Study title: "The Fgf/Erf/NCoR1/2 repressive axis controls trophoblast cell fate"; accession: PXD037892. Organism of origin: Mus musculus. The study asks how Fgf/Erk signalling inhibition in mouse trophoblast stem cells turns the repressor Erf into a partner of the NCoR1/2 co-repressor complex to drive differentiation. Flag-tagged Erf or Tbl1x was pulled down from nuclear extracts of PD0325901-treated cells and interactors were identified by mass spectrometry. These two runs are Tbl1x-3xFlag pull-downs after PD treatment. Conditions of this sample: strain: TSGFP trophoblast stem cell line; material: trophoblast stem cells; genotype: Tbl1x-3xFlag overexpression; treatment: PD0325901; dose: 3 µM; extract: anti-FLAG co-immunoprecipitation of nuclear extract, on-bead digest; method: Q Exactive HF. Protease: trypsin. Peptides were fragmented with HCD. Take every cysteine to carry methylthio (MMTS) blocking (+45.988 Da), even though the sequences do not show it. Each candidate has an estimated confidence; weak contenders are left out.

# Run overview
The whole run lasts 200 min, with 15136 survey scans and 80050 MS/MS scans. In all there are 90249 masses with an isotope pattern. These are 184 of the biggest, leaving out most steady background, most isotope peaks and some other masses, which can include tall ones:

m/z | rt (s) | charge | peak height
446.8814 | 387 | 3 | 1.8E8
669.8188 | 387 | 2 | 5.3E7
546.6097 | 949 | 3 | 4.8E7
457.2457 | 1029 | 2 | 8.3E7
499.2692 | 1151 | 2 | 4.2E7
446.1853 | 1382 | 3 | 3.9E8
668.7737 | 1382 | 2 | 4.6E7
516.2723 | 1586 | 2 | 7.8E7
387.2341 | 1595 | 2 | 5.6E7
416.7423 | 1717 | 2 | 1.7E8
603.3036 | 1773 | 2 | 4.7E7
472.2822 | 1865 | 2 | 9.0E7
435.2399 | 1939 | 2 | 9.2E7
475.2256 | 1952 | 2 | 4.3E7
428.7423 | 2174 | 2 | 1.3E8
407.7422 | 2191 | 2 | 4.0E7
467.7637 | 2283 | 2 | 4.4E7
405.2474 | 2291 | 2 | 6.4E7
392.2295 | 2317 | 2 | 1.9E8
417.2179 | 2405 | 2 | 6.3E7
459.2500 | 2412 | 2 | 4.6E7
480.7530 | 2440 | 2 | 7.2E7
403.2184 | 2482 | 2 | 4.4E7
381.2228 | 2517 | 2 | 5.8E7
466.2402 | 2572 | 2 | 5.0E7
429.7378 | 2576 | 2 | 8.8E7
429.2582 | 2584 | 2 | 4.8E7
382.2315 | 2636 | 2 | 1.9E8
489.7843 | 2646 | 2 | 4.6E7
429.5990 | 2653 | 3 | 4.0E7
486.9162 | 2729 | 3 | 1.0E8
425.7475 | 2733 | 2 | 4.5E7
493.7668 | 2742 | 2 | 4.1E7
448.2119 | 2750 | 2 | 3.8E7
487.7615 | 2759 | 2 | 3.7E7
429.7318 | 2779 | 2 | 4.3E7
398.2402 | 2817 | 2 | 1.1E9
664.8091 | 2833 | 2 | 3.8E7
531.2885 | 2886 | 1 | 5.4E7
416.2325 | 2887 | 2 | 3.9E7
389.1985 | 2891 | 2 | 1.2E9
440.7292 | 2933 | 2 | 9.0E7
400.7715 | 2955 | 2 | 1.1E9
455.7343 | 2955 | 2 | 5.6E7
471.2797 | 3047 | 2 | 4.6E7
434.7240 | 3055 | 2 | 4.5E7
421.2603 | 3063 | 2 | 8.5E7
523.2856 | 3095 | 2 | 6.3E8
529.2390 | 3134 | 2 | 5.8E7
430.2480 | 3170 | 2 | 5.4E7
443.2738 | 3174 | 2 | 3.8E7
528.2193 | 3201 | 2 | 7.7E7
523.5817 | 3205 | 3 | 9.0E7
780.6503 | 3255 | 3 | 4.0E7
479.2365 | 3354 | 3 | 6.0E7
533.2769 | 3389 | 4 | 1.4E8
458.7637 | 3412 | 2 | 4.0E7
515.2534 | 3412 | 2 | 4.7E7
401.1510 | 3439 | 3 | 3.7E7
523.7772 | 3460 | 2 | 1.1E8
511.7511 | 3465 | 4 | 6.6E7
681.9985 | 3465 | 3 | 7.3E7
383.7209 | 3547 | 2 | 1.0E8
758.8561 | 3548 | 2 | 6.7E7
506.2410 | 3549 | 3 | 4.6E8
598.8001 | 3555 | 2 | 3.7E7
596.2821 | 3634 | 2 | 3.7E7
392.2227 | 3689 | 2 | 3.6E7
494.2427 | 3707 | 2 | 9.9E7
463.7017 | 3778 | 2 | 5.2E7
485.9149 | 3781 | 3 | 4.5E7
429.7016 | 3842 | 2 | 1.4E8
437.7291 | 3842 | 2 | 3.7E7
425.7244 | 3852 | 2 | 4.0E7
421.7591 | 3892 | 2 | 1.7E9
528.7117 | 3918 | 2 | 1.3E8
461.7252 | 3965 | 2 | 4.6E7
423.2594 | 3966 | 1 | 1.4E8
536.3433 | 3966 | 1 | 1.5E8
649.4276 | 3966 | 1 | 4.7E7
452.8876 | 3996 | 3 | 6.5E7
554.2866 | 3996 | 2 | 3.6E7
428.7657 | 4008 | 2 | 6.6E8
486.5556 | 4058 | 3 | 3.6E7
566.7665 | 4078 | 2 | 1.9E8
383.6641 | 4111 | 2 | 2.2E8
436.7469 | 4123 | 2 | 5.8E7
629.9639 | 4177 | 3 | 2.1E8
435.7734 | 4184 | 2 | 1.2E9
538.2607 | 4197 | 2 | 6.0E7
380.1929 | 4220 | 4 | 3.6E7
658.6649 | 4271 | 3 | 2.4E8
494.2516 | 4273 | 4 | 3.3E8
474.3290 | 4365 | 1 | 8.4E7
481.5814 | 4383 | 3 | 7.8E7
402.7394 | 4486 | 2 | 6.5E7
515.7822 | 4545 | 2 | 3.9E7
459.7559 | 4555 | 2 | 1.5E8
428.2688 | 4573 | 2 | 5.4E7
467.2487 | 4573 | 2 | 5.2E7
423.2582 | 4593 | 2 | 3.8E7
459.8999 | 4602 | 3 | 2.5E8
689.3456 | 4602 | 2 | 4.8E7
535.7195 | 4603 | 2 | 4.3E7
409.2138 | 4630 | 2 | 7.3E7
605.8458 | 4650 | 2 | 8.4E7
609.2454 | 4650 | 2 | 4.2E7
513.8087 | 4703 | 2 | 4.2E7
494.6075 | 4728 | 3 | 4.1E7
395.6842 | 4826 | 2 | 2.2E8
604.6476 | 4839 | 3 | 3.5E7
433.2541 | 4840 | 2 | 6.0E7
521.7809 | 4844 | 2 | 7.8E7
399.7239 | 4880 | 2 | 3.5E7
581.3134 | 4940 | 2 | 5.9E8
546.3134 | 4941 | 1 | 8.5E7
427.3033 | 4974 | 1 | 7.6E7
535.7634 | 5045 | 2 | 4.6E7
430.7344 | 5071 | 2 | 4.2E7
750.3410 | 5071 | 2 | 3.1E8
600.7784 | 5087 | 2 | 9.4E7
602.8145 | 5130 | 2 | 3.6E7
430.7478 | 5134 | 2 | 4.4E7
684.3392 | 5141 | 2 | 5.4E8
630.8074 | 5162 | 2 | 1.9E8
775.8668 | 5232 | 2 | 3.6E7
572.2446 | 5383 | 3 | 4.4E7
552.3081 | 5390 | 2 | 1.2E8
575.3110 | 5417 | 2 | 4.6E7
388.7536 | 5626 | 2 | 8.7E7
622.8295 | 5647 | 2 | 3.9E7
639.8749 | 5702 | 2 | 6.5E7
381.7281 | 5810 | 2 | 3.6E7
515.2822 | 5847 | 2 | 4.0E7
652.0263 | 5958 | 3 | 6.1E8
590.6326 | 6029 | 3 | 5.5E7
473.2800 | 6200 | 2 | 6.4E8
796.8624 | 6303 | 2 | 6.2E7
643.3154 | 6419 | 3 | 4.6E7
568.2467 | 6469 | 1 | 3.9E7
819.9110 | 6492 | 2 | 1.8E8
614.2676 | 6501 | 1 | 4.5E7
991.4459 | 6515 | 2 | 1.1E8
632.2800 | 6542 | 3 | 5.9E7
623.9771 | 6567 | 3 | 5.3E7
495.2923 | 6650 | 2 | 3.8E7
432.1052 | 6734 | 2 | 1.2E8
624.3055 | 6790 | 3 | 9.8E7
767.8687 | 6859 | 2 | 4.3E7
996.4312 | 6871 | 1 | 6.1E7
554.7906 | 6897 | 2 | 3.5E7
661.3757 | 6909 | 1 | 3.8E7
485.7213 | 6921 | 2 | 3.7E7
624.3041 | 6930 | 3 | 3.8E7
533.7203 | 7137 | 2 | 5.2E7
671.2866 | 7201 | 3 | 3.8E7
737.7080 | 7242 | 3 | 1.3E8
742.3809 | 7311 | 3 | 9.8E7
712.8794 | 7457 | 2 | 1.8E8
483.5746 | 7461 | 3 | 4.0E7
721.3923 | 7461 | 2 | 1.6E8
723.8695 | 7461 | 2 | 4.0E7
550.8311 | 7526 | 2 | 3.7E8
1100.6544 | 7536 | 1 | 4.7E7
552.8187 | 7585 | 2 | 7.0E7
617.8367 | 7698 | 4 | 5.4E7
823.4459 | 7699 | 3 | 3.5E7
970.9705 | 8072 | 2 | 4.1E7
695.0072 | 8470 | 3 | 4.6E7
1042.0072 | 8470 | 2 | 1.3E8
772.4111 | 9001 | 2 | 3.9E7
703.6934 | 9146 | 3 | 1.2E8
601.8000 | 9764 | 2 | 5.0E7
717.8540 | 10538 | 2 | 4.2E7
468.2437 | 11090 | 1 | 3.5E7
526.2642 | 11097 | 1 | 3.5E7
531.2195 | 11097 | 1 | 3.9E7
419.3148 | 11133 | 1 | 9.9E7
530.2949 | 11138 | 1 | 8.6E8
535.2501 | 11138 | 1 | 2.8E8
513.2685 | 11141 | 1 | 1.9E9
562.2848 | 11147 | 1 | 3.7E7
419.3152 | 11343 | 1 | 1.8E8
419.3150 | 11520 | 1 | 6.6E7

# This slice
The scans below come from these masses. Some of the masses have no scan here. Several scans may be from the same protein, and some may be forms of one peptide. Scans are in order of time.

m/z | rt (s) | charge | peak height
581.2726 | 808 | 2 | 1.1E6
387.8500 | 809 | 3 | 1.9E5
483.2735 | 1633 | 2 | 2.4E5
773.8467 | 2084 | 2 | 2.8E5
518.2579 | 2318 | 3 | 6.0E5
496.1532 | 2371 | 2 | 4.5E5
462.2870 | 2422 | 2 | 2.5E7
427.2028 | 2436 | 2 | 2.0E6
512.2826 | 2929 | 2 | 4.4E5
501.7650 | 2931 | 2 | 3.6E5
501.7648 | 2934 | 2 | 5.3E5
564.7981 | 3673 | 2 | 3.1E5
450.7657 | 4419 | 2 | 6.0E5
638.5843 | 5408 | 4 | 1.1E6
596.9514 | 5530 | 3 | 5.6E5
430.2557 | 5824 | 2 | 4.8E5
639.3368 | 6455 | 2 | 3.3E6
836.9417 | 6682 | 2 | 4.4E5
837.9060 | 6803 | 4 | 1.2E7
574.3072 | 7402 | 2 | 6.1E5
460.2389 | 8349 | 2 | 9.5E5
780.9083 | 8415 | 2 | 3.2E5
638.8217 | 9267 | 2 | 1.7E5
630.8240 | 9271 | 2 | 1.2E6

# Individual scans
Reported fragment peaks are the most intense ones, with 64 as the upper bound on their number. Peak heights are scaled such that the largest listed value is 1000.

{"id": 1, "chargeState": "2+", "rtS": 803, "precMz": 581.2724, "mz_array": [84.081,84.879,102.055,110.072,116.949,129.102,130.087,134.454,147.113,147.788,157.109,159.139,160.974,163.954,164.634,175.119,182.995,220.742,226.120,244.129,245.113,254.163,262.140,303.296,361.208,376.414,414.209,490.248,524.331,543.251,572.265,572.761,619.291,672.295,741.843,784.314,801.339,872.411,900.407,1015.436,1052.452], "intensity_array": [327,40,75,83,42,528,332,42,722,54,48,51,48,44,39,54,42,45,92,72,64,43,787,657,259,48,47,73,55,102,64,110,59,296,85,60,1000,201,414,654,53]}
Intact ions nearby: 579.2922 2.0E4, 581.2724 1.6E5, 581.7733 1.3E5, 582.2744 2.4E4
Top hit: RQEEEEVDK [0.99]
Labelled peaks: 84.081 imm(K-NH3), 102.055 imm(E), 129.102 y1-H2O, 130.087 y1-NH3, 147.113 y1, 244.129 y2-H2O, 245.113 y2-NH3, 262.140 y2, 361.208 y3, 414.209 b3, 490.248 y4, 543.251 b4, 572.265 prec-H2O++, 572.761 prec-NH3++, 619.291 y5, 672.295 b5, 784.314 b6-NH3, 801.339 b6, 872.411 a7, 900.407 b7, 1015.436 b8

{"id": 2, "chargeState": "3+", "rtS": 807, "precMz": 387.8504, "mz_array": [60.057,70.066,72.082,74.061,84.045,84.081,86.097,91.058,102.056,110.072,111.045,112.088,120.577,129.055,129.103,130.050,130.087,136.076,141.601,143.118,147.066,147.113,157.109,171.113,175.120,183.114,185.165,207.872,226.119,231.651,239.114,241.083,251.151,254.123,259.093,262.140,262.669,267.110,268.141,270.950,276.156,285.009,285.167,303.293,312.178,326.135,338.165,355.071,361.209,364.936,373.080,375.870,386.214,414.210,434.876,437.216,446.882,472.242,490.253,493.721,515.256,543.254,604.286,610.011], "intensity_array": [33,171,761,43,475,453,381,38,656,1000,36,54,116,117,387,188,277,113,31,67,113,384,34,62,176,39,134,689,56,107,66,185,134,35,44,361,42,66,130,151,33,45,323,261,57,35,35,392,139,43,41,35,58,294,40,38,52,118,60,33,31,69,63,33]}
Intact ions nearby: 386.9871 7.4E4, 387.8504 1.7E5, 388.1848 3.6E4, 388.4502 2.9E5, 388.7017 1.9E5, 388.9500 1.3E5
The same neutral mass as scan 1, in a different charge state and at about the same time. Shared peaks include scan 1's b3, b4, y1, y2, y3 and y4.
Top hit: RQEEEEVDK [0.99]
Labelled peaks: 72.082 imm(V), 74.061 y1++, 84.045 imm(E-H2O), 84.081 imm(K-NH3), 102.056 imm(E), 112.088 imm(R-NH3), 129.103 y1-H2O, 130.087 y1-NH3, 147.113 y1, 262.140 y2, 268.141 b2-NH3, 285.167 b2, 361.209 y3, 386.214 a3, 414.210 b3, 472.242 y4-H2O, 490.253 y4, 515.256 a4, 543.254 b4

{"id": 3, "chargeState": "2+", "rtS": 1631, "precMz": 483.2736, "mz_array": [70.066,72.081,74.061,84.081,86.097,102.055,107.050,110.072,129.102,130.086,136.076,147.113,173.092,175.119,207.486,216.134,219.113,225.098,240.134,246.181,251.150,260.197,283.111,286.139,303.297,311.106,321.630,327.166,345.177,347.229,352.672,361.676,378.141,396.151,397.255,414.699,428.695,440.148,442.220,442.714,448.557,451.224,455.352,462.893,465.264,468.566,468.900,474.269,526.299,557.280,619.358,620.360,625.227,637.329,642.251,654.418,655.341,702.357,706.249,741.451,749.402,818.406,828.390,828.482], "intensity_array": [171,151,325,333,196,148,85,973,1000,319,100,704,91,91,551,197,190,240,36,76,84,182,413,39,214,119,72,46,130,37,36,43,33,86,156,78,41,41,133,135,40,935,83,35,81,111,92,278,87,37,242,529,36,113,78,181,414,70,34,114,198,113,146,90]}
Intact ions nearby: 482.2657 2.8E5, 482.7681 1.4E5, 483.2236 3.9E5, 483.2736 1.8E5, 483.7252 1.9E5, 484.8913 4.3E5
Top hit: HSSPPLTVK [0.99]
Labelled peaks: 70.066 imm(P), 72.081 imm(V), 74.061 imm(T), 84.081 imm(K-NH3), 86.097 imm(L/I), 110.072 imm(H), 129.102 y1-H2O, 130.086 y1-NH3, 147.113 y1, 225.098 b2, 246.181 y2, 347.229 y3, 474.269 prec-H2O++, 654.418 y6, 702.357 b7-H2O, 741.451 y7, 828.482 y8
Apparently also in the isolation window: M[Oxidation]YEEHLK, charge 2, m/z 483.22; its peaks: 260.197 y2, 311.106 b2, 397.255 y3, 440.148 b3, 526.299 y4, 655.341 y5, 706.249 b5, 818.406 y6

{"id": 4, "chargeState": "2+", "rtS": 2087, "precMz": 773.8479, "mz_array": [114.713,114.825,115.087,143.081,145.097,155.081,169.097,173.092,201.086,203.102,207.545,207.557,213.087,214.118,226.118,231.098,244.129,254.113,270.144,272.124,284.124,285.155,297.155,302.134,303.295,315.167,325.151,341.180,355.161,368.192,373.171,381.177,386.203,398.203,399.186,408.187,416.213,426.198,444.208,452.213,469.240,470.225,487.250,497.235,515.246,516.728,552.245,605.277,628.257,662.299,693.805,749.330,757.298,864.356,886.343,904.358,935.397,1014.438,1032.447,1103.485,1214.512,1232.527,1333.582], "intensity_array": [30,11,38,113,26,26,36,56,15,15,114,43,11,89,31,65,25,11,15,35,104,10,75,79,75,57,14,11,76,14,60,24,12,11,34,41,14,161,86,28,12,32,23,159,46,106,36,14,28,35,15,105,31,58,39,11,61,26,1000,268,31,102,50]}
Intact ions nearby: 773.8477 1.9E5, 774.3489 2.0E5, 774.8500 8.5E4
Top hit: AAATEAPADSGAEEEK [0.99]
Labelled peaks: 115.087 a2, 143.081 b2, 145.097 internal-AT-CO, 155.081 internal-AT-H2O, 169.097 internal-AP, 173.092 internal-AT, 201.086 internal-EA, 203.102 internal-TE-CO, 213.087 internal-TE-H2O, 214.118 b3, 226.118 internal-AAT-H2O, 231.098 internal-TE, 244.129 internal-AAT, 284.124 internal-PAD, 297.155 b4-H2O, 302.134 internal-ATE, 315.167 b4, 355.161 internal-APAD, 373.171 internal-AATE, 399.186 internal-TEAP, 416.213 a5, 426.198 b5-H2O, 444.208 b5, 487.250 a6, 497.235 b6-H2O, 515.246 b6, 516.728 y10++, 552.245 y11++, 605.277 y5, 662.299 y6, 693.805 y14-H2O++, 749.330 y7, 864.356 y8, 935.397 y9, 1014.438 y10-H2O, 1032.447 y10, 1103.485 y11, 1214.512 y12-H2O, 1232.527 y12, 1333.582 y13

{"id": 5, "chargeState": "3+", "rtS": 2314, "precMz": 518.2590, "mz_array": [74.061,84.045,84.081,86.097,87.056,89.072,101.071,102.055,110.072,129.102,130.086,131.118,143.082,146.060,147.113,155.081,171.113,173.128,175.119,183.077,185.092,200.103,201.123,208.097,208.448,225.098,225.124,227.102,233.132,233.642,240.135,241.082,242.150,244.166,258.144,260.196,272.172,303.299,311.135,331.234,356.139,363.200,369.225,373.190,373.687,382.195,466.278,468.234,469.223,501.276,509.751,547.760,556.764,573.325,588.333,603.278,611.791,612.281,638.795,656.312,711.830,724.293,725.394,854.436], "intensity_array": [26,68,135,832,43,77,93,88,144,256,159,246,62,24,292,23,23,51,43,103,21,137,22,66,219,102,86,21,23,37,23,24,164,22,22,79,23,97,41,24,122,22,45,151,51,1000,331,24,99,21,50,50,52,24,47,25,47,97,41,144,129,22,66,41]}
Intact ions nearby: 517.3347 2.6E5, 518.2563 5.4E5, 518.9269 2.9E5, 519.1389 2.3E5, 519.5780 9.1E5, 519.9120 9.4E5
Top hit: LQAQEEEHQEALK [0.99]
Labelled peaks: 74.061 y1++, 84.045 imm(E-H2O), 84.081 imm(K-NH3), 86.097 imm(L/I), 101.071 imm(Q), 102.055 imm(E), 110.072 imm(H), 129.102 y1-H2O, 130.086 y1-NH3, 147.113 y1, 225.124 b2-NH3, 242.150 b2, 260.196 y2, 331.234 y3, 363.200 y6++, 547.760 y9-H2O++, 556.764 y9++, 588.333 y5, 611.791 y10-H2O++, 612.281 y10-NH3++, 656.312 y11++, 711.830 y12-NH3++, 725.394 y6, 854.436 y7

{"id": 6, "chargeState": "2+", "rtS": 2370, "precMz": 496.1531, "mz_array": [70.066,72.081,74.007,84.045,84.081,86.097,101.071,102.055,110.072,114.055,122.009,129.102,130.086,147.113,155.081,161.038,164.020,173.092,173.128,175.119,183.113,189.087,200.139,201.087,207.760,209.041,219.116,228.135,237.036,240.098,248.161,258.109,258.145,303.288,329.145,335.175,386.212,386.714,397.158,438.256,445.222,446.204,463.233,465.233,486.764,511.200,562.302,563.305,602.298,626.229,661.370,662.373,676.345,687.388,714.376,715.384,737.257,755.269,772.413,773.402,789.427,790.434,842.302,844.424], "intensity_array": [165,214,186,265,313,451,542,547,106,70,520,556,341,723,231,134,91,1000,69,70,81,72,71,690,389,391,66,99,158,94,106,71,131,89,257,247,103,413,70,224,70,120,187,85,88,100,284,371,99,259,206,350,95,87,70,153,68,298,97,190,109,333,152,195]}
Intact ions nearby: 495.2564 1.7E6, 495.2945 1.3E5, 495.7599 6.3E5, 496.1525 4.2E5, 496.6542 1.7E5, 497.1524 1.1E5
Top hit: CSEDNCTK [0.99]
Labelled peaks: 84.045 imm(E-H2O), 84.081 imm(K-NH3), 102.055 imm(E), 122.009 a1, 129.102 y1-H2O, 130.086 y1-NH3, 147.113 y1, 209.041 a2, 237.036 b2, 248.161 y2, 397.158 y3, 511.200 y4, 626.229 y5, 737.257 y6-H2O, 755.269 y6, 842.302 y7

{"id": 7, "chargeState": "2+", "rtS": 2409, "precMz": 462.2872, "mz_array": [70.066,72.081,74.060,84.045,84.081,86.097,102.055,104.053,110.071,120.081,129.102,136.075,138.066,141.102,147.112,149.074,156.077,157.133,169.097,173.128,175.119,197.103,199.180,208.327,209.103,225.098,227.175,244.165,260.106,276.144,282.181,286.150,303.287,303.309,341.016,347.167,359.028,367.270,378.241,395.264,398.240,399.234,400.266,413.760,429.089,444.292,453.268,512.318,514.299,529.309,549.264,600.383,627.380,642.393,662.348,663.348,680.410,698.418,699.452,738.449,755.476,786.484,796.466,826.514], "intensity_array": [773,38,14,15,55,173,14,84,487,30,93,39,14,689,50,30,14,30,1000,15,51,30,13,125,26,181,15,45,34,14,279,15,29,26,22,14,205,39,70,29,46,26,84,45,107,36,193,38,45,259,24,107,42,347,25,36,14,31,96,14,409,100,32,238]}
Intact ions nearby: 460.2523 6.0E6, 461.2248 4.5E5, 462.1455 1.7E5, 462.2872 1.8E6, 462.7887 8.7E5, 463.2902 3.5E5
Top hit: PALLERPK [0.99]
Labelled peaks: 70.066 imm(P), 84.045 imm(E-H2O), 84.081 imm(K-NH3), 86.097 imm(L/I), 102.055 imm(E), 129.102 y1-H2O, 141.102 a2, 147.112 y1, 169.097 b2, 199.180 internal-LL-CO, 227.175 internal-LL, 244.165 y2, 282.181 b3, 286.150 internal-ER, 367.270 a4, 378.241 y6++, 395.264 b4, 399.234 internal-LER, 400.266 y3, 413.760 y7++, 512.318 internal-LLER, 529.309 y4, 642.393 y5, 680.410 b6, 738.449 y6-NH3, 755.476 y6, 826.514 y7

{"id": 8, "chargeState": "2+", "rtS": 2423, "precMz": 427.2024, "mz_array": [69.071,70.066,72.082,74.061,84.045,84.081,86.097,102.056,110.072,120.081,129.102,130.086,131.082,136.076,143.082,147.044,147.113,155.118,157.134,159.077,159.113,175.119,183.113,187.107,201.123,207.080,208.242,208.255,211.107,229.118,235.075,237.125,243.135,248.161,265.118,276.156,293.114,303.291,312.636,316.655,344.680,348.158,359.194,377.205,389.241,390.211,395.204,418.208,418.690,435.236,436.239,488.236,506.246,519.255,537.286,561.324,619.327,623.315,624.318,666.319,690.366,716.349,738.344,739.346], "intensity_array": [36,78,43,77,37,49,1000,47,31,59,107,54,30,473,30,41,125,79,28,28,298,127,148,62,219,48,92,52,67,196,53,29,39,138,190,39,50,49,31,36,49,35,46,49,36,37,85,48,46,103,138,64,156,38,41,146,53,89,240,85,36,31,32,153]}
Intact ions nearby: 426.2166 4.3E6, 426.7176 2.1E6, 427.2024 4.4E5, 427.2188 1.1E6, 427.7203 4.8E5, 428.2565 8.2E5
Top hit: M[Oxidation]SLEETK [0.99]
Labelled peaks: 74.061 imm(T), 84.045 imm(E-H2O), 84.081 imm(K-NH3), 86.097 imm(L/I), 102.056 imm(E), 129.102 y1-H2O, 130.086 y1-NH3, 147.113 y1, 207.080 a2, 235.075 b2, 248.161 y2, 344.680 y6-H2O++, 348.158 b3, 359.194 y3-H2O, 377.205 y3, 395.204 prec-CH4SO++, 418.690 prec-NH3++, 488.236 y4-H2O, 506.246 y4, 619.327 y5

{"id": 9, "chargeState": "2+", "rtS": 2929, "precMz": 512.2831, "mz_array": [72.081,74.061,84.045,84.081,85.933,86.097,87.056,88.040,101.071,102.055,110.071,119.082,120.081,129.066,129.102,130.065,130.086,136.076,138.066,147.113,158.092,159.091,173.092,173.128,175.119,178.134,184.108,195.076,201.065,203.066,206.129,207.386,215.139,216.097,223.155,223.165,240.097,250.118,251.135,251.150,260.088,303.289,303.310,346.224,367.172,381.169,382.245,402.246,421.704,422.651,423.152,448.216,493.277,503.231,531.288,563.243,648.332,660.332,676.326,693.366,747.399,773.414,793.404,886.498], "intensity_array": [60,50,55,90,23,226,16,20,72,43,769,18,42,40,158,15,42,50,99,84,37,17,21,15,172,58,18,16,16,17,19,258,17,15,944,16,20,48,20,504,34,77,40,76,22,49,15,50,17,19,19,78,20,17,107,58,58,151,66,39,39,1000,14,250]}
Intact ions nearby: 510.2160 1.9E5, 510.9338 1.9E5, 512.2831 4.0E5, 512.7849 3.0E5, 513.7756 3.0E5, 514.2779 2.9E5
Top hit: HILEENLR [0.99]
Labelled peaks: 84.045 imm(E-H2O), 86.097 imm(L/I), 87.056 imm(N), 102.055 imm(E), 110.071 imm(H), 158.092 y1-NH3, 175.119 y1, 223.155 a2, 251.150 b2, 346.224 b3-H2O, 402.246 y3, 493.277 b4, 531.288 y4, 660.332 y5, 773.414 y6, 886.498 y7

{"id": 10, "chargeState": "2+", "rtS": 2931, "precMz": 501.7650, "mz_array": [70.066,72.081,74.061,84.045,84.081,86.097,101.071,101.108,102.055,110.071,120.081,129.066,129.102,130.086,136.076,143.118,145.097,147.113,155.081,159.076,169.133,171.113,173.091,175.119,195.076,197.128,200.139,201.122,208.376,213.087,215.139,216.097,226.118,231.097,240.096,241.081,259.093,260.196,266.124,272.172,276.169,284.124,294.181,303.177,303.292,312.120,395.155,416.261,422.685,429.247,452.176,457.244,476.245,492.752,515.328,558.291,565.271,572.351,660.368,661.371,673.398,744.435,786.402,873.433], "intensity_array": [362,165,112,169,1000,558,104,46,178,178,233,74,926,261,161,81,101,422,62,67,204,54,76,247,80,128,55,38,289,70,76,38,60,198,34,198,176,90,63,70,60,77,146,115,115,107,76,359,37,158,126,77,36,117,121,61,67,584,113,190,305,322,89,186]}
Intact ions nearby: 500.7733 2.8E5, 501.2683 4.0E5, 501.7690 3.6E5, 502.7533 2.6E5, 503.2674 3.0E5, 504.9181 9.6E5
Top hit: EEATGVLQR [0.99]
Labelled peaks: 72.081 imm(V), 74.061 imm(T), 84.045 imm(E-H2O), 86.097 imm(L/I), 101.071 imm(Q), 102.055 a1, 175.119 y1, 231.097 a2, 241.081 b2-H2O, 259.093 b2, 303.177 y2, 312.120 b3-H2O, 416.261 y3, 515.328 y4, 572.351 y5, 673.398 y6, 744.435 y7
Apparently also in the isolation window: KSDITYFK, charge 2, m/z 501.27; its peaks: 147.113 y1, 294.181 y2, 457.244 y3, 558.291 y4, 786.402 y6, 873.433 y7

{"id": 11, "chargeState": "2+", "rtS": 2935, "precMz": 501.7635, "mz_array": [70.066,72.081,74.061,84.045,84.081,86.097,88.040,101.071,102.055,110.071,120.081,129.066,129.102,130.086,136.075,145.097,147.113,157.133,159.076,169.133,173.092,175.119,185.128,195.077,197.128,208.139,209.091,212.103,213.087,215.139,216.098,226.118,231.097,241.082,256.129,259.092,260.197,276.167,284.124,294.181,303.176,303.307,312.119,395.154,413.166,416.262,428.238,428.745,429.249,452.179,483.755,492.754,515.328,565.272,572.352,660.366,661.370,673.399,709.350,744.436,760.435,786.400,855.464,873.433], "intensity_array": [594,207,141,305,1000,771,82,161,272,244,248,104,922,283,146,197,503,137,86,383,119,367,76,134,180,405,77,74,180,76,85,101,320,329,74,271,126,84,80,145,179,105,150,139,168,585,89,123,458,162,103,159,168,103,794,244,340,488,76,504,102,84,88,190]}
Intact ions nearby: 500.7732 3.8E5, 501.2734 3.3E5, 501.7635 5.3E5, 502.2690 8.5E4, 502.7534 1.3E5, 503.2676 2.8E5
Same precursor as scan 10 and at about the same time. Shared peaks include scan 10's b2, y1, y2, y3, y4, y5, y6 and y7.
Top hit: EEATGVLQR [0.99]
Labelled peaks: 72.081 imm(V), 74.061 imm(T), 84.045 imm(E-H2O), 86.097 imm(L/I), 101.071 imm(Q), 102.055 a1, 175.119 y1, 231.097 a2, 241.082 b2-H2O, 259.092 b2, 303.176 y2, 312.119 b3-H2O, 413.166 b4-H2O, 416.262 y3, 428.238 y8-H2O++, 492.754 prec-H2O++, 515.328 y4, 572.352 y5, 673.399 y6, 744.436 y7, 855.464 y8-H2O

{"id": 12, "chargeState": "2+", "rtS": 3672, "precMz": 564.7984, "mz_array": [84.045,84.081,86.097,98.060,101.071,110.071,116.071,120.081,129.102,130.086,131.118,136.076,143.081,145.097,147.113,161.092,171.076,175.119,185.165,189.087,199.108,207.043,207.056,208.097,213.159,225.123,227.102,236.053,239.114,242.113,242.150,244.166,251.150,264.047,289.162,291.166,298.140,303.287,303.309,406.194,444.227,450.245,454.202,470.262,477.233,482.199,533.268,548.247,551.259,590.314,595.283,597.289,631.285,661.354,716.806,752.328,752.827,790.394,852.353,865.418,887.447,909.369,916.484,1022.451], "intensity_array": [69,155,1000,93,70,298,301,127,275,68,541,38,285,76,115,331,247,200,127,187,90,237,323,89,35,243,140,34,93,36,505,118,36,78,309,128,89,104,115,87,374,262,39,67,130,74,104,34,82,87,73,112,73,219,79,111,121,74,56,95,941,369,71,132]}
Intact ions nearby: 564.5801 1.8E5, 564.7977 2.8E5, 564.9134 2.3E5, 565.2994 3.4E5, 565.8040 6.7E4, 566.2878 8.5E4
Top hit: LQPEALADSGK [0.99]
Labelled peaks: 84.045 imm(E-H2O), 84.081 imm(K-NH3), 86.097 imm(L/I), 101.071 imm(Q), 129.102 y1-H2O, 130.086 y1-NH3, 147.113 y1, 225.123 b2-NH3, 242.150 b2, 291.166 y3, 298.140 internal-PEA, 406.194 y4, 444.227 y9++, 477.233 y5, 590.314 y6, 597.289 internal-PEALAD, 661.354 y7, 790.394 y8, 887.447 y9

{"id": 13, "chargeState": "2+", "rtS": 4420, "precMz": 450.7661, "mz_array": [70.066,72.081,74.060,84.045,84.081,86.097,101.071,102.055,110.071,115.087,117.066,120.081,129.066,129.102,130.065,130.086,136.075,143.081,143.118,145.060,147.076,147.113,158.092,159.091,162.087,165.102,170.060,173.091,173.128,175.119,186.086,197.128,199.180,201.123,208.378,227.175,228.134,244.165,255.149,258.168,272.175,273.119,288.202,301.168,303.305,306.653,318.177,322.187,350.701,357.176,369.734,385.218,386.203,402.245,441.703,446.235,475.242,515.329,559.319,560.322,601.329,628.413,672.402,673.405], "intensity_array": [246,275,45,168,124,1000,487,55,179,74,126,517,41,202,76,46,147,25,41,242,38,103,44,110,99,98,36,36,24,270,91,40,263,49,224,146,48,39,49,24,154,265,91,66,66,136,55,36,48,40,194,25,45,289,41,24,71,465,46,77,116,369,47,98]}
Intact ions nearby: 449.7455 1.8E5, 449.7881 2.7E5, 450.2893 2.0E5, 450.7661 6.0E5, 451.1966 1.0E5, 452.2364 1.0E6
Top hit: SGQLINLR [0.99]
Labelled peaks: 84.045 imm(Q-NH3), 86.097 imm(L/I), 101.071 imm(Q), 117.066 a2, 145.060 b2, 158.092 y1-NH3, 175.119 y1, 258.168 y4++, 273.119 b3, 288.202 y2, 385.218 y3-NH3, 386.203 b4, 402.245 y3, 515.329 y4, 628.413 y5

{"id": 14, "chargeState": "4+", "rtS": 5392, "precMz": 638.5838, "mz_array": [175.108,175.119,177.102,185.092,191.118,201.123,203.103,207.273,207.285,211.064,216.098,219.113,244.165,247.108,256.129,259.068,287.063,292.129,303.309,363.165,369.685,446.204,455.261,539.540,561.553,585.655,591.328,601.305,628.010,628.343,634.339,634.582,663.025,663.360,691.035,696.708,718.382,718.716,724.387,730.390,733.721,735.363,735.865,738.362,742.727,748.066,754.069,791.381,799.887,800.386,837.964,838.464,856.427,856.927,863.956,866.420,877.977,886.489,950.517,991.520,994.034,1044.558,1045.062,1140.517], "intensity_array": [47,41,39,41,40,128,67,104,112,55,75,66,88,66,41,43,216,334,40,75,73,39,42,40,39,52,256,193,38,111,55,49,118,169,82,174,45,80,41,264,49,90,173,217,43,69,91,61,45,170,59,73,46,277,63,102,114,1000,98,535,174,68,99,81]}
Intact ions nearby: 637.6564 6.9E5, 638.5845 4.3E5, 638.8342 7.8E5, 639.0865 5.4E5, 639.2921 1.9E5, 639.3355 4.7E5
Top hit: SGFATTSQPGPR[Dimethyl]LPFIQHSQNPR [0.80]; alternatively something else [0.20]
Labelled peaks: 175.108 internal-TT-CO, 175.119 y1, 185.092 internal-TT-H2O, 191.118 internal-FA-CO, 203.103 internal-TT, 216.098 internal-SQ, 219.113 internal-FA, 292.129 b3, 363.165 b4, 369.685 y6++, 446.204 b5-H2O, 591.328 y15+++, 601.305 y5, 663.025 y17+++, 663.360 y17+++ isotope, 696.708 y18+++, 730.390 y19+++, 738.362 y6, 754.069 y20+++, 837.964 y14++, 838.464 y14++ isotope, 866.420 y7, 877.977 y15-NH3++, 886.489 y15++, 950.517 y16++, 994.034 y17++, 1044.558 y18++, 1045.062 y18++ isotope

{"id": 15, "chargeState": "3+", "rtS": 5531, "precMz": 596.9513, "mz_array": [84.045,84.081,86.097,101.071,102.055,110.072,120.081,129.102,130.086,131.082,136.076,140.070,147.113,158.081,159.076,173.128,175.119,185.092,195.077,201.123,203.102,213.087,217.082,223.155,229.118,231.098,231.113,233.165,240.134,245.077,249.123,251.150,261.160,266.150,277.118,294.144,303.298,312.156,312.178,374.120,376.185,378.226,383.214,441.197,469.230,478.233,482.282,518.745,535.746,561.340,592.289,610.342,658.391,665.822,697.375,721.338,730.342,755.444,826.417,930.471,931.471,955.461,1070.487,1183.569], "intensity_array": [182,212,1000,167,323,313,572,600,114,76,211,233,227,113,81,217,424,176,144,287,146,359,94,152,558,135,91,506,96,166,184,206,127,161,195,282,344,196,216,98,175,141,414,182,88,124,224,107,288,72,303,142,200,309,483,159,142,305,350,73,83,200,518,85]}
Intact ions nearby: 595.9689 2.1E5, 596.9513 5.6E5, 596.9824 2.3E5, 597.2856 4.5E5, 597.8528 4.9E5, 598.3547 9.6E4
Top hit: ETVEFIDEESQVAHR [0.99]
Labelled peaks: 84.045 imm(E-H2O), 86.097 imm(L/I), 101.071 imm(Q), 102.055 a1, 110.072 imm(H), 120.081 imm(F), 173.128 internal-TV-CO, 175.119 y1, 201.123 internal-TV, 203.102 a2, 213.087 b2-H2O, 217.082 internal-ES, 229.118 internal-VE, 231.098 b2, 233.165 internal-FI-CO, 245.077 internal-DE, 249.123 internal-EF-CO, 261.160 internal-FI, 277.118 internal-EF, 312.156 b3-H2O, 312.178 y2, 374.120 internal-DEE, 376.185 internal-VEF, 383.214 y3, 441.197 b4-H2O, 469.230 y8-H2O++, 478.233 y8++, 482.282 y4, 535.746 y9++, 592.289 y10++, 610.342 y5, 665.822 y11++, 697.375 y6, 721.338 y12-H2O++, 730.342 y12++, 826.417 y7, 955.461 y8, 1070.487 y9, 1183.569 y10

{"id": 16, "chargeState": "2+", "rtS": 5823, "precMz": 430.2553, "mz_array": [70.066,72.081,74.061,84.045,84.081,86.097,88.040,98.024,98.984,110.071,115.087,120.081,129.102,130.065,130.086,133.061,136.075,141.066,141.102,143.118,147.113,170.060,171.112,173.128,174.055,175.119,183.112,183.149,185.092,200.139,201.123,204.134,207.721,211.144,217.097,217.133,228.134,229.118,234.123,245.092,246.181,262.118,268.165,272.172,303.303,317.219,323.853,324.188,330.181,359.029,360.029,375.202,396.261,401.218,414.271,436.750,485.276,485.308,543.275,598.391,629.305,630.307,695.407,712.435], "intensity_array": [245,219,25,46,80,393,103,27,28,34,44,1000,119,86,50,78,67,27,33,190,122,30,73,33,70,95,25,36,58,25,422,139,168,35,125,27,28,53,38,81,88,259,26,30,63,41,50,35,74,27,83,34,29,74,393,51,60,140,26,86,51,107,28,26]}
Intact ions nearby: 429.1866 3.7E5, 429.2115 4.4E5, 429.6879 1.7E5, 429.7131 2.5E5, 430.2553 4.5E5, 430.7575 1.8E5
Top hit: FNLAPLGK [0.99]
Labelled peaks: 70.066 imm(P), 84.081 imm(K-NH3), 86.097 imm(L/I), 120.081 imm(F), 129.102 y1-H2O, 130.086 y1-NH3, 143.118 internal-LG-CO, 147.113 y1, 171.112 internal-LG, 183.149 internal-PL-CO, 200.139 internal-NL-CO, 204.134 y2, 211.144 internal-PL, 228.134 internal-NL, 234.123 a2, 245.092 b2-NH3, 262.118 b2, 268.165 internal-PLG, 317.219 y3, 375.202 b3, 396.261 y4-H2O, 414.271 y4, 485.308 y5, 598.391 y6, 695.407 y7-NH3, 712.435 y7

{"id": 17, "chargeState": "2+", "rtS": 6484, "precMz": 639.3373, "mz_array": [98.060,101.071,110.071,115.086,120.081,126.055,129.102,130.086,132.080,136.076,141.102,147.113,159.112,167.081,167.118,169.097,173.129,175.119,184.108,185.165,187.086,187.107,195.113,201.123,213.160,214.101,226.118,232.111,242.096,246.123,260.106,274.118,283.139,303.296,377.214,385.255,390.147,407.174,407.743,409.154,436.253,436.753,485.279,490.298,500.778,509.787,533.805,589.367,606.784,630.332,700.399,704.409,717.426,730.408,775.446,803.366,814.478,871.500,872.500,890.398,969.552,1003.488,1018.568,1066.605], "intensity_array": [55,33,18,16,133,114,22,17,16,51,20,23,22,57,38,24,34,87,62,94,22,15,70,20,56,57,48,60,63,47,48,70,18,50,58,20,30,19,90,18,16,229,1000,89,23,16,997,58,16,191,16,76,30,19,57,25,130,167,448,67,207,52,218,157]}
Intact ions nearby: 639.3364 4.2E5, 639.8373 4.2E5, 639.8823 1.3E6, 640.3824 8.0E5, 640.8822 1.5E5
Top hit: QMFGPQVLTTR [0.99]
Labelled peaks: 101.071 a1, 120.081 imm(F), 175.119 y1, 232.111 a2, 242.096 b2-H2O, 260.106 b2, 283.139 internal-GPQ, 377.214 y3, 390.147 b3-NH3, 407.174 b3, 407.743 y7++, 436.253 y8++, 490.298 y4, 500.778 y9-H2O++, 509.787 y9++, 589.367 y5, 630.332 prec-H2O++, 700.399 y6-NH3, 717.426 y6, 814.478 y7, 871.500 y8, 1018.568 y9
Apparently also in the isolation window: VLPPPAGYVPIR, charge 2, m/z 639.88; its peaks: 213.160 b2, 385.255 y3, 704.409 y6, 775.446 y7, 872.500 y8, 969.552 y9, 1066.605 y10

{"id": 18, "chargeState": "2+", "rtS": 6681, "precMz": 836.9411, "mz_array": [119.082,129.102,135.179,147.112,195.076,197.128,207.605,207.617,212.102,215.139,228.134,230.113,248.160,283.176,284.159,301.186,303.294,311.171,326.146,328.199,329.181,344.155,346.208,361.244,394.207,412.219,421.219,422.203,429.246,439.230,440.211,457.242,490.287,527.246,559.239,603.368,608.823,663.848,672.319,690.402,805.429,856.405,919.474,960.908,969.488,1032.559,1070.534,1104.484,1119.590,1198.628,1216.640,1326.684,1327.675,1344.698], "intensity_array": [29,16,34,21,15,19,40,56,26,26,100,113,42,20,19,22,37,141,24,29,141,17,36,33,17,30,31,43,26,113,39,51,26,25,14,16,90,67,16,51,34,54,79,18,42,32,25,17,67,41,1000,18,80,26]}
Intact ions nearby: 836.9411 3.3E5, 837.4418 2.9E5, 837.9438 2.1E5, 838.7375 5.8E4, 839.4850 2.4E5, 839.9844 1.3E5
Top hit: GGLTQPSINDSLEITK [0.99]
Labelled peaks: 129.102 y1-H2O, 147.112 y1, 197.128 internal-LT-H2O, 212.102 internal-TQ-H2O, 215.139 internal-LT, 228.134 b3, 230.113 internal-TQ, 248.160 y2, 301.186 a4, 311.171 b4-H2O, 329.181 b4, 361.244 y3, 412.219 internal-PSIN, 429.246 a5, 439.230 b5-H2O, 440.211 b5-NH3, 457.242 b5, 490.287 y4, 527.246 internal-PSIND, 603.368 y5, 608.823 y11++, 663.848 y12-H2O++, 690.402 y6, 805.429 y7, 919.474 y8, 1032.559 y9, 1119.590 y10, 1198.628 y11-H2O, 1216.640 y11, 1326.684 y12-H2O, 1327.675 y12-NH3, 1344.698 y12

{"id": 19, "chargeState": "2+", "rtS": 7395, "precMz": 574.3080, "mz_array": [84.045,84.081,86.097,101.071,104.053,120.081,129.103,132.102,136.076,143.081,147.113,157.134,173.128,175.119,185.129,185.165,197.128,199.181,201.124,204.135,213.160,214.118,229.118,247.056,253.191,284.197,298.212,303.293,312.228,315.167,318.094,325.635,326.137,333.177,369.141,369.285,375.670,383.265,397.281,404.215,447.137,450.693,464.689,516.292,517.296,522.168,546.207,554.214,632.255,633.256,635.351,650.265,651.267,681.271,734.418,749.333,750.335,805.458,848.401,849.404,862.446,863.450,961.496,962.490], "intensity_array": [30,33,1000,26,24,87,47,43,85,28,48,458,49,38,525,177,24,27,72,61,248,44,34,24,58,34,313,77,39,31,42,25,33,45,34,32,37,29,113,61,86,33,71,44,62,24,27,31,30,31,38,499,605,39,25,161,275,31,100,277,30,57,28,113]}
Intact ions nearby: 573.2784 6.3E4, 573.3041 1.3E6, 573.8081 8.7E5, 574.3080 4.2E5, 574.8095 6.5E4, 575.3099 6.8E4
Top hit: AAAEAVLEAFR [0.85]; alternatively AAAEGLM[Oxidation]SLLR [0.10]
Labelled peaks, assuming the first: 84.045 imm(E-H2O), 86.097 imm(L/I), 120.081 imm(F), 143.081 b2, 175.119 y1, 214.118 b3, 635.351 y5, 734.418 y6, 805.458 y7
Apparently also in the isolation window: ALIVVPCAEGK, charge 2, m/z 573.30; its peaks: 147.113 y1, 185.129 b2, 204.135 y2, 298.212 b3, 333.177 y3, 397.281 b4, 404.215 y4, 650.265 y6, 749.333 y7, 848.401 y8

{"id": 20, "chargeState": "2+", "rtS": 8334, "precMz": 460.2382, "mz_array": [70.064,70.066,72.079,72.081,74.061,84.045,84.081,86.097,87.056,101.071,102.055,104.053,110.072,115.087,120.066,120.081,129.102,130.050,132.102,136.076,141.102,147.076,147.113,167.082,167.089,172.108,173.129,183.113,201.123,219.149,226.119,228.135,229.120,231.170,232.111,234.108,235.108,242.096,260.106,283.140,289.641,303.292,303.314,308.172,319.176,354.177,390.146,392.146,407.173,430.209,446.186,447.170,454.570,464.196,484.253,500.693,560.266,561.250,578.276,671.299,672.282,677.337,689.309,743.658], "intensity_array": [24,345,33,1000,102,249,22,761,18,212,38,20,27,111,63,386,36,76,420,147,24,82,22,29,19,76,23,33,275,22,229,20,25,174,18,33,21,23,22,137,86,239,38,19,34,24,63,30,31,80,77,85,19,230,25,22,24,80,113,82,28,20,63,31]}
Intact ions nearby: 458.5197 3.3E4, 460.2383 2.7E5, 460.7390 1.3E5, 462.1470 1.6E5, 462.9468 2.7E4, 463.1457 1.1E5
Relative to scan 17, the neutral mass is about 358.20 Da lighter. Shared peaks include scan 17's b2 and b3. Moved by the same mass: scan 17's y4 to 132.102 (y1 here), y5 to 231.170 (y2 here).
Top hit: QMFGPQVL [0.99]
Labelled peaks: 70.066 imm(P), 72.081 imm(V), 84.045 imm(Q-NH3), 86.097 imm(L/I), 101.071 a1, 104.053 imm(M), 120.081 imm(F), 132.102 y1, 226.119 internal-PQ, 228.135 internal-QV, 231.170 y2, 232.111 a2, 242.096 b2-H2O, 260.106 b2, 283.140 internal-GPQ, 390.146 b3-NH3, 407.173 b3, 430.209 internal-FGPQ, 446.186 b4-H2O, 447.170 b4-NH3, 464.196 b4, 561.250 b5, 671.299 b6-H2O, 672.282 b6-NH3, 689.309 b6

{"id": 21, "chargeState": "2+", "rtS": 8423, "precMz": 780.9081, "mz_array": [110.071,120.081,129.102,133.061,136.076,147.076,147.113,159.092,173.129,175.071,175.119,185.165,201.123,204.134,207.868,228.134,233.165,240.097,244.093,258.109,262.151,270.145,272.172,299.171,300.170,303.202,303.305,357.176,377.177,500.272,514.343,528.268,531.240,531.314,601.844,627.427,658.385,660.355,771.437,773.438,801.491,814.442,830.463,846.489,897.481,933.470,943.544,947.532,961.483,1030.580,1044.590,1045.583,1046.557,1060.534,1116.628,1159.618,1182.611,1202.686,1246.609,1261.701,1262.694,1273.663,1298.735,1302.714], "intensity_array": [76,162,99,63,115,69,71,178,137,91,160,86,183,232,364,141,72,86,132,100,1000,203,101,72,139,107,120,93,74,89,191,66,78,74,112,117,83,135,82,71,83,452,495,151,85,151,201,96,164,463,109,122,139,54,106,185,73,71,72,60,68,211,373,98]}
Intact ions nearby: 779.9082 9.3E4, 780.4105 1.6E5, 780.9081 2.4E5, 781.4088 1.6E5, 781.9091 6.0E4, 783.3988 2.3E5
Top hit: SSLNESLGLEDLVGK [0.99]
Labelled peaks: 129.102 y1-H2O, 147.076 a2, 147.113 y1, 175.071 b2, 204.134 y2, 270.145 b3-H2O, 303.202 y3, 357.176 internal-LNE, 531.240 b5, 531.314 y5, 660.355 y6, 773.438 y7, 830.463 y8, 943.544 y9, 1030.580 y10, 1159.618 y11, 1273.663 y12

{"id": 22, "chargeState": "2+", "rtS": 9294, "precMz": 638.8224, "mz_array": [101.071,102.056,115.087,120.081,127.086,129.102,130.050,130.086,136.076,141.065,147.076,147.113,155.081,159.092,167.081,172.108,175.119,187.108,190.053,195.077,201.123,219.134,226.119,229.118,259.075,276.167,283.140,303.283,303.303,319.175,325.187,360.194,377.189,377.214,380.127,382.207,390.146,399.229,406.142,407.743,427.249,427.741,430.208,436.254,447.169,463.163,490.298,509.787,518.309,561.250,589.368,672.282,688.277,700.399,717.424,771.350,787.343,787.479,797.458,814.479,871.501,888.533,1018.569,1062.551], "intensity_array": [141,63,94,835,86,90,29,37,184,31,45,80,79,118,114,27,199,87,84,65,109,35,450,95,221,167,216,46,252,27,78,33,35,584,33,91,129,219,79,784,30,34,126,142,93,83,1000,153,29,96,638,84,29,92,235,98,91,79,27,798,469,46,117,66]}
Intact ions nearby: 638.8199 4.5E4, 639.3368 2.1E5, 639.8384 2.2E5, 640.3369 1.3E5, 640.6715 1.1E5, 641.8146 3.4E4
Against scan 17, this peptide measures about 1.03 Da lighter. The peaks in common include that scan's y5, y6, y7, y7++, y8, y8++, y9 and y9++. Moved by the same mass: scan 17's b2 to 259.075, b3 to 406.142.
Top hit: [Gln->pyro-Glu]-QM[Oxidation]FGPQVLTTR [0.99]
Labelled peaks: 101.071 imm(Q), 120.081 imm(F), 127.086 internal-GP-CO, 155.081 internal-GP, 175.119 y1, 195.077 b2-CH4SO, 226.119 internal-PQ, 259.075 b2, 276.167 y2, 283.140 internal-GPQ, 325.187 internal-PQV, 377.214 y3, 382.207 internal-GPQV, 399.229 y7-NH3++, 406.142 b3, 407.743 y7++, 427.249 y8-H2O++, 427.741 y8-NH3++, 430.208 internal-FGPQ, 436.254 y8++, 463.163 b4, 490.298 y4, 509.787 y9++, 589.368 y5, 688.277 b6, 700.399 y6-NH3, 717.424 y6, 787.343 b7, 797.458 y7-NH3, 814.479 y7, 871.501 y8, 1018.569 y9

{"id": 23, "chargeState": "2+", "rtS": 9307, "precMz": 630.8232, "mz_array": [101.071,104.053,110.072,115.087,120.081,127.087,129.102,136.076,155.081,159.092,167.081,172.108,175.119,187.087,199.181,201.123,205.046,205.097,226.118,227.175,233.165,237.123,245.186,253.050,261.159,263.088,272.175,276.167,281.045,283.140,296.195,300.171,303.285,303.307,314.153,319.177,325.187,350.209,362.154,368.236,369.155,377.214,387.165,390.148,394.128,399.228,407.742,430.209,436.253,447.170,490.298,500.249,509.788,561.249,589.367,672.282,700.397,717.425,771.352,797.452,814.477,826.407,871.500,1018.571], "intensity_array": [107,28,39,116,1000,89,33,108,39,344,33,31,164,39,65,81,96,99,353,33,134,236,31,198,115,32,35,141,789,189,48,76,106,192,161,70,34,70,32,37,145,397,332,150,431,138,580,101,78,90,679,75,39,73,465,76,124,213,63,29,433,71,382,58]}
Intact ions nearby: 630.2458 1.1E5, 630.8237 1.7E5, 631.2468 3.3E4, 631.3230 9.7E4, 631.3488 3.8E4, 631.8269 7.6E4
Against scan 22, this peptide measures about 16.00 Da lighter. Recurring here: scan 22's y5, y6, y7, y7++, y8, y8++, y9 and y9++. Moved by the same mass: scan 22's b3 to 390.148, b4 to 447.170, b6 to 672.282, b7 to 771.352.
Top hit: [Gln->pyro-Glu]-QMFGPQVLTTR [0.99]
Labelled peaks: 101.071 imm(Q), 104.053 imm(M), 120.081 imm(F), 127.087 internal-GP-CO, 155.081 internal-GP, 175.119 y1, 205.097 internal-FG, 226.118 internal-PQ, 276.167 y2, 283.140 internal-GPQ, 325.187 internal-PQV, 350.209 y6-H2O++, 362.154 a3, 377.214 y3, 390.148 b3, 399.228 y7-NH3++, 407.742 y7++, 430.209 internal-FGPQ, 436.253 y8++, 447.170 b4, 490.298 y4, 509.788 y9++, 589.367 y5, 672.282 b6, 700.397 y6-NH3, 717.425 y6, 771.352 b7, 797.452 y7-NH3, 814.477 y7, 871.500 y8, 1018.571 y9

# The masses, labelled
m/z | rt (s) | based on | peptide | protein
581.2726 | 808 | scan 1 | RQEEEEVDK | Gps2
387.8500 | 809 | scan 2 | RQEEEEVDK | Gps2
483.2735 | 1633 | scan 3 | HSSPPLTVK | Tinf2
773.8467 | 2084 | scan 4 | AAATEAPADSGAEEEK | Dot1l
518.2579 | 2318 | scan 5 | LQAQEEEHQEALK | Spag5
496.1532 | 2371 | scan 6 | CSEDNCTK | Znf143
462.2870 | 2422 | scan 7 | PALLERPK | Gps2
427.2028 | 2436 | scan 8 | M[Oxidation]SLEETK | Gps2
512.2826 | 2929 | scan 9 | HILEENLR | Spag5
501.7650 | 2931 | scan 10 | EEATGVLQR | Spag5
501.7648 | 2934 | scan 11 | EEATGVLQR | Spag5
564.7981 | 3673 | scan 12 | LQPEALADSGK | Spag5
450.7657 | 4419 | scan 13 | SGQLINLR | Spag5
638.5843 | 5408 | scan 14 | SGFATTSQPGPR[Dimethyl]LPFIQHSQNPR (uncertain) | Gps2, if the peptide is right
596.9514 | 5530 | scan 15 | ETVEFIDEESQVAHR | Spag5
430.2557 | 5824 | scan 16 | FNLAPLGK | Tinf2
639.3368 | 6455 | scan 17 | QMFGPQVLTTR | Gps2
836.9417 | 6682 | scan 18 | GGLTQPSINDSLEITK | Cdc27
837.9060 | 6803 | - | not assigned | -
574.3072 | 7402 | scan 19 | AAAEAVLEAFR | Spag5
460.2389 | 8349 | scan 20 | QMFGPQVL | Gps2
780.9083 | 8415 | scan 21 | SSLNESLGLEDLVGK | Spag5
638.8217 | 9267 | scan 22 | [Gln->pyro-Glu]-QM[Oxidation]FGPQVLTTR | Gps2
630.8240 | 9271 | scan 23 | [Gln->pyro-Glu]-QMFGPQVLTTR | Gps2

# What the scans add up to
- Scans 1, 2, 7, 8, 17, 20, 22 and 23: 5 peptides of G protein pathway suppressor 2 (Gps2, Q921N8). These scans cover residues 2-9, 30-38, 60-66 and 152-162 of its 327 residues. Scan 14 may belong here too.
- Scans 3 and 16: 2 peptides of Terf1 (TRF1)-interacting nuclear factor 2 (Tinf2, A0A2I3BRL3). These scans cover residues 245-252 and 350-358 of its 419 residues.
- Scans 5, 9, 10, 11, 12, 13, 15, 19 and 21: 8 peptides of Sperm-associated antigen 5 (Spag5, Q7TME2). These scans cover residues 31-41, 160-174, 550-560, 772-786, 964-972, 981-993, 1034-1041 and 1117-1124 of its 1165 residues.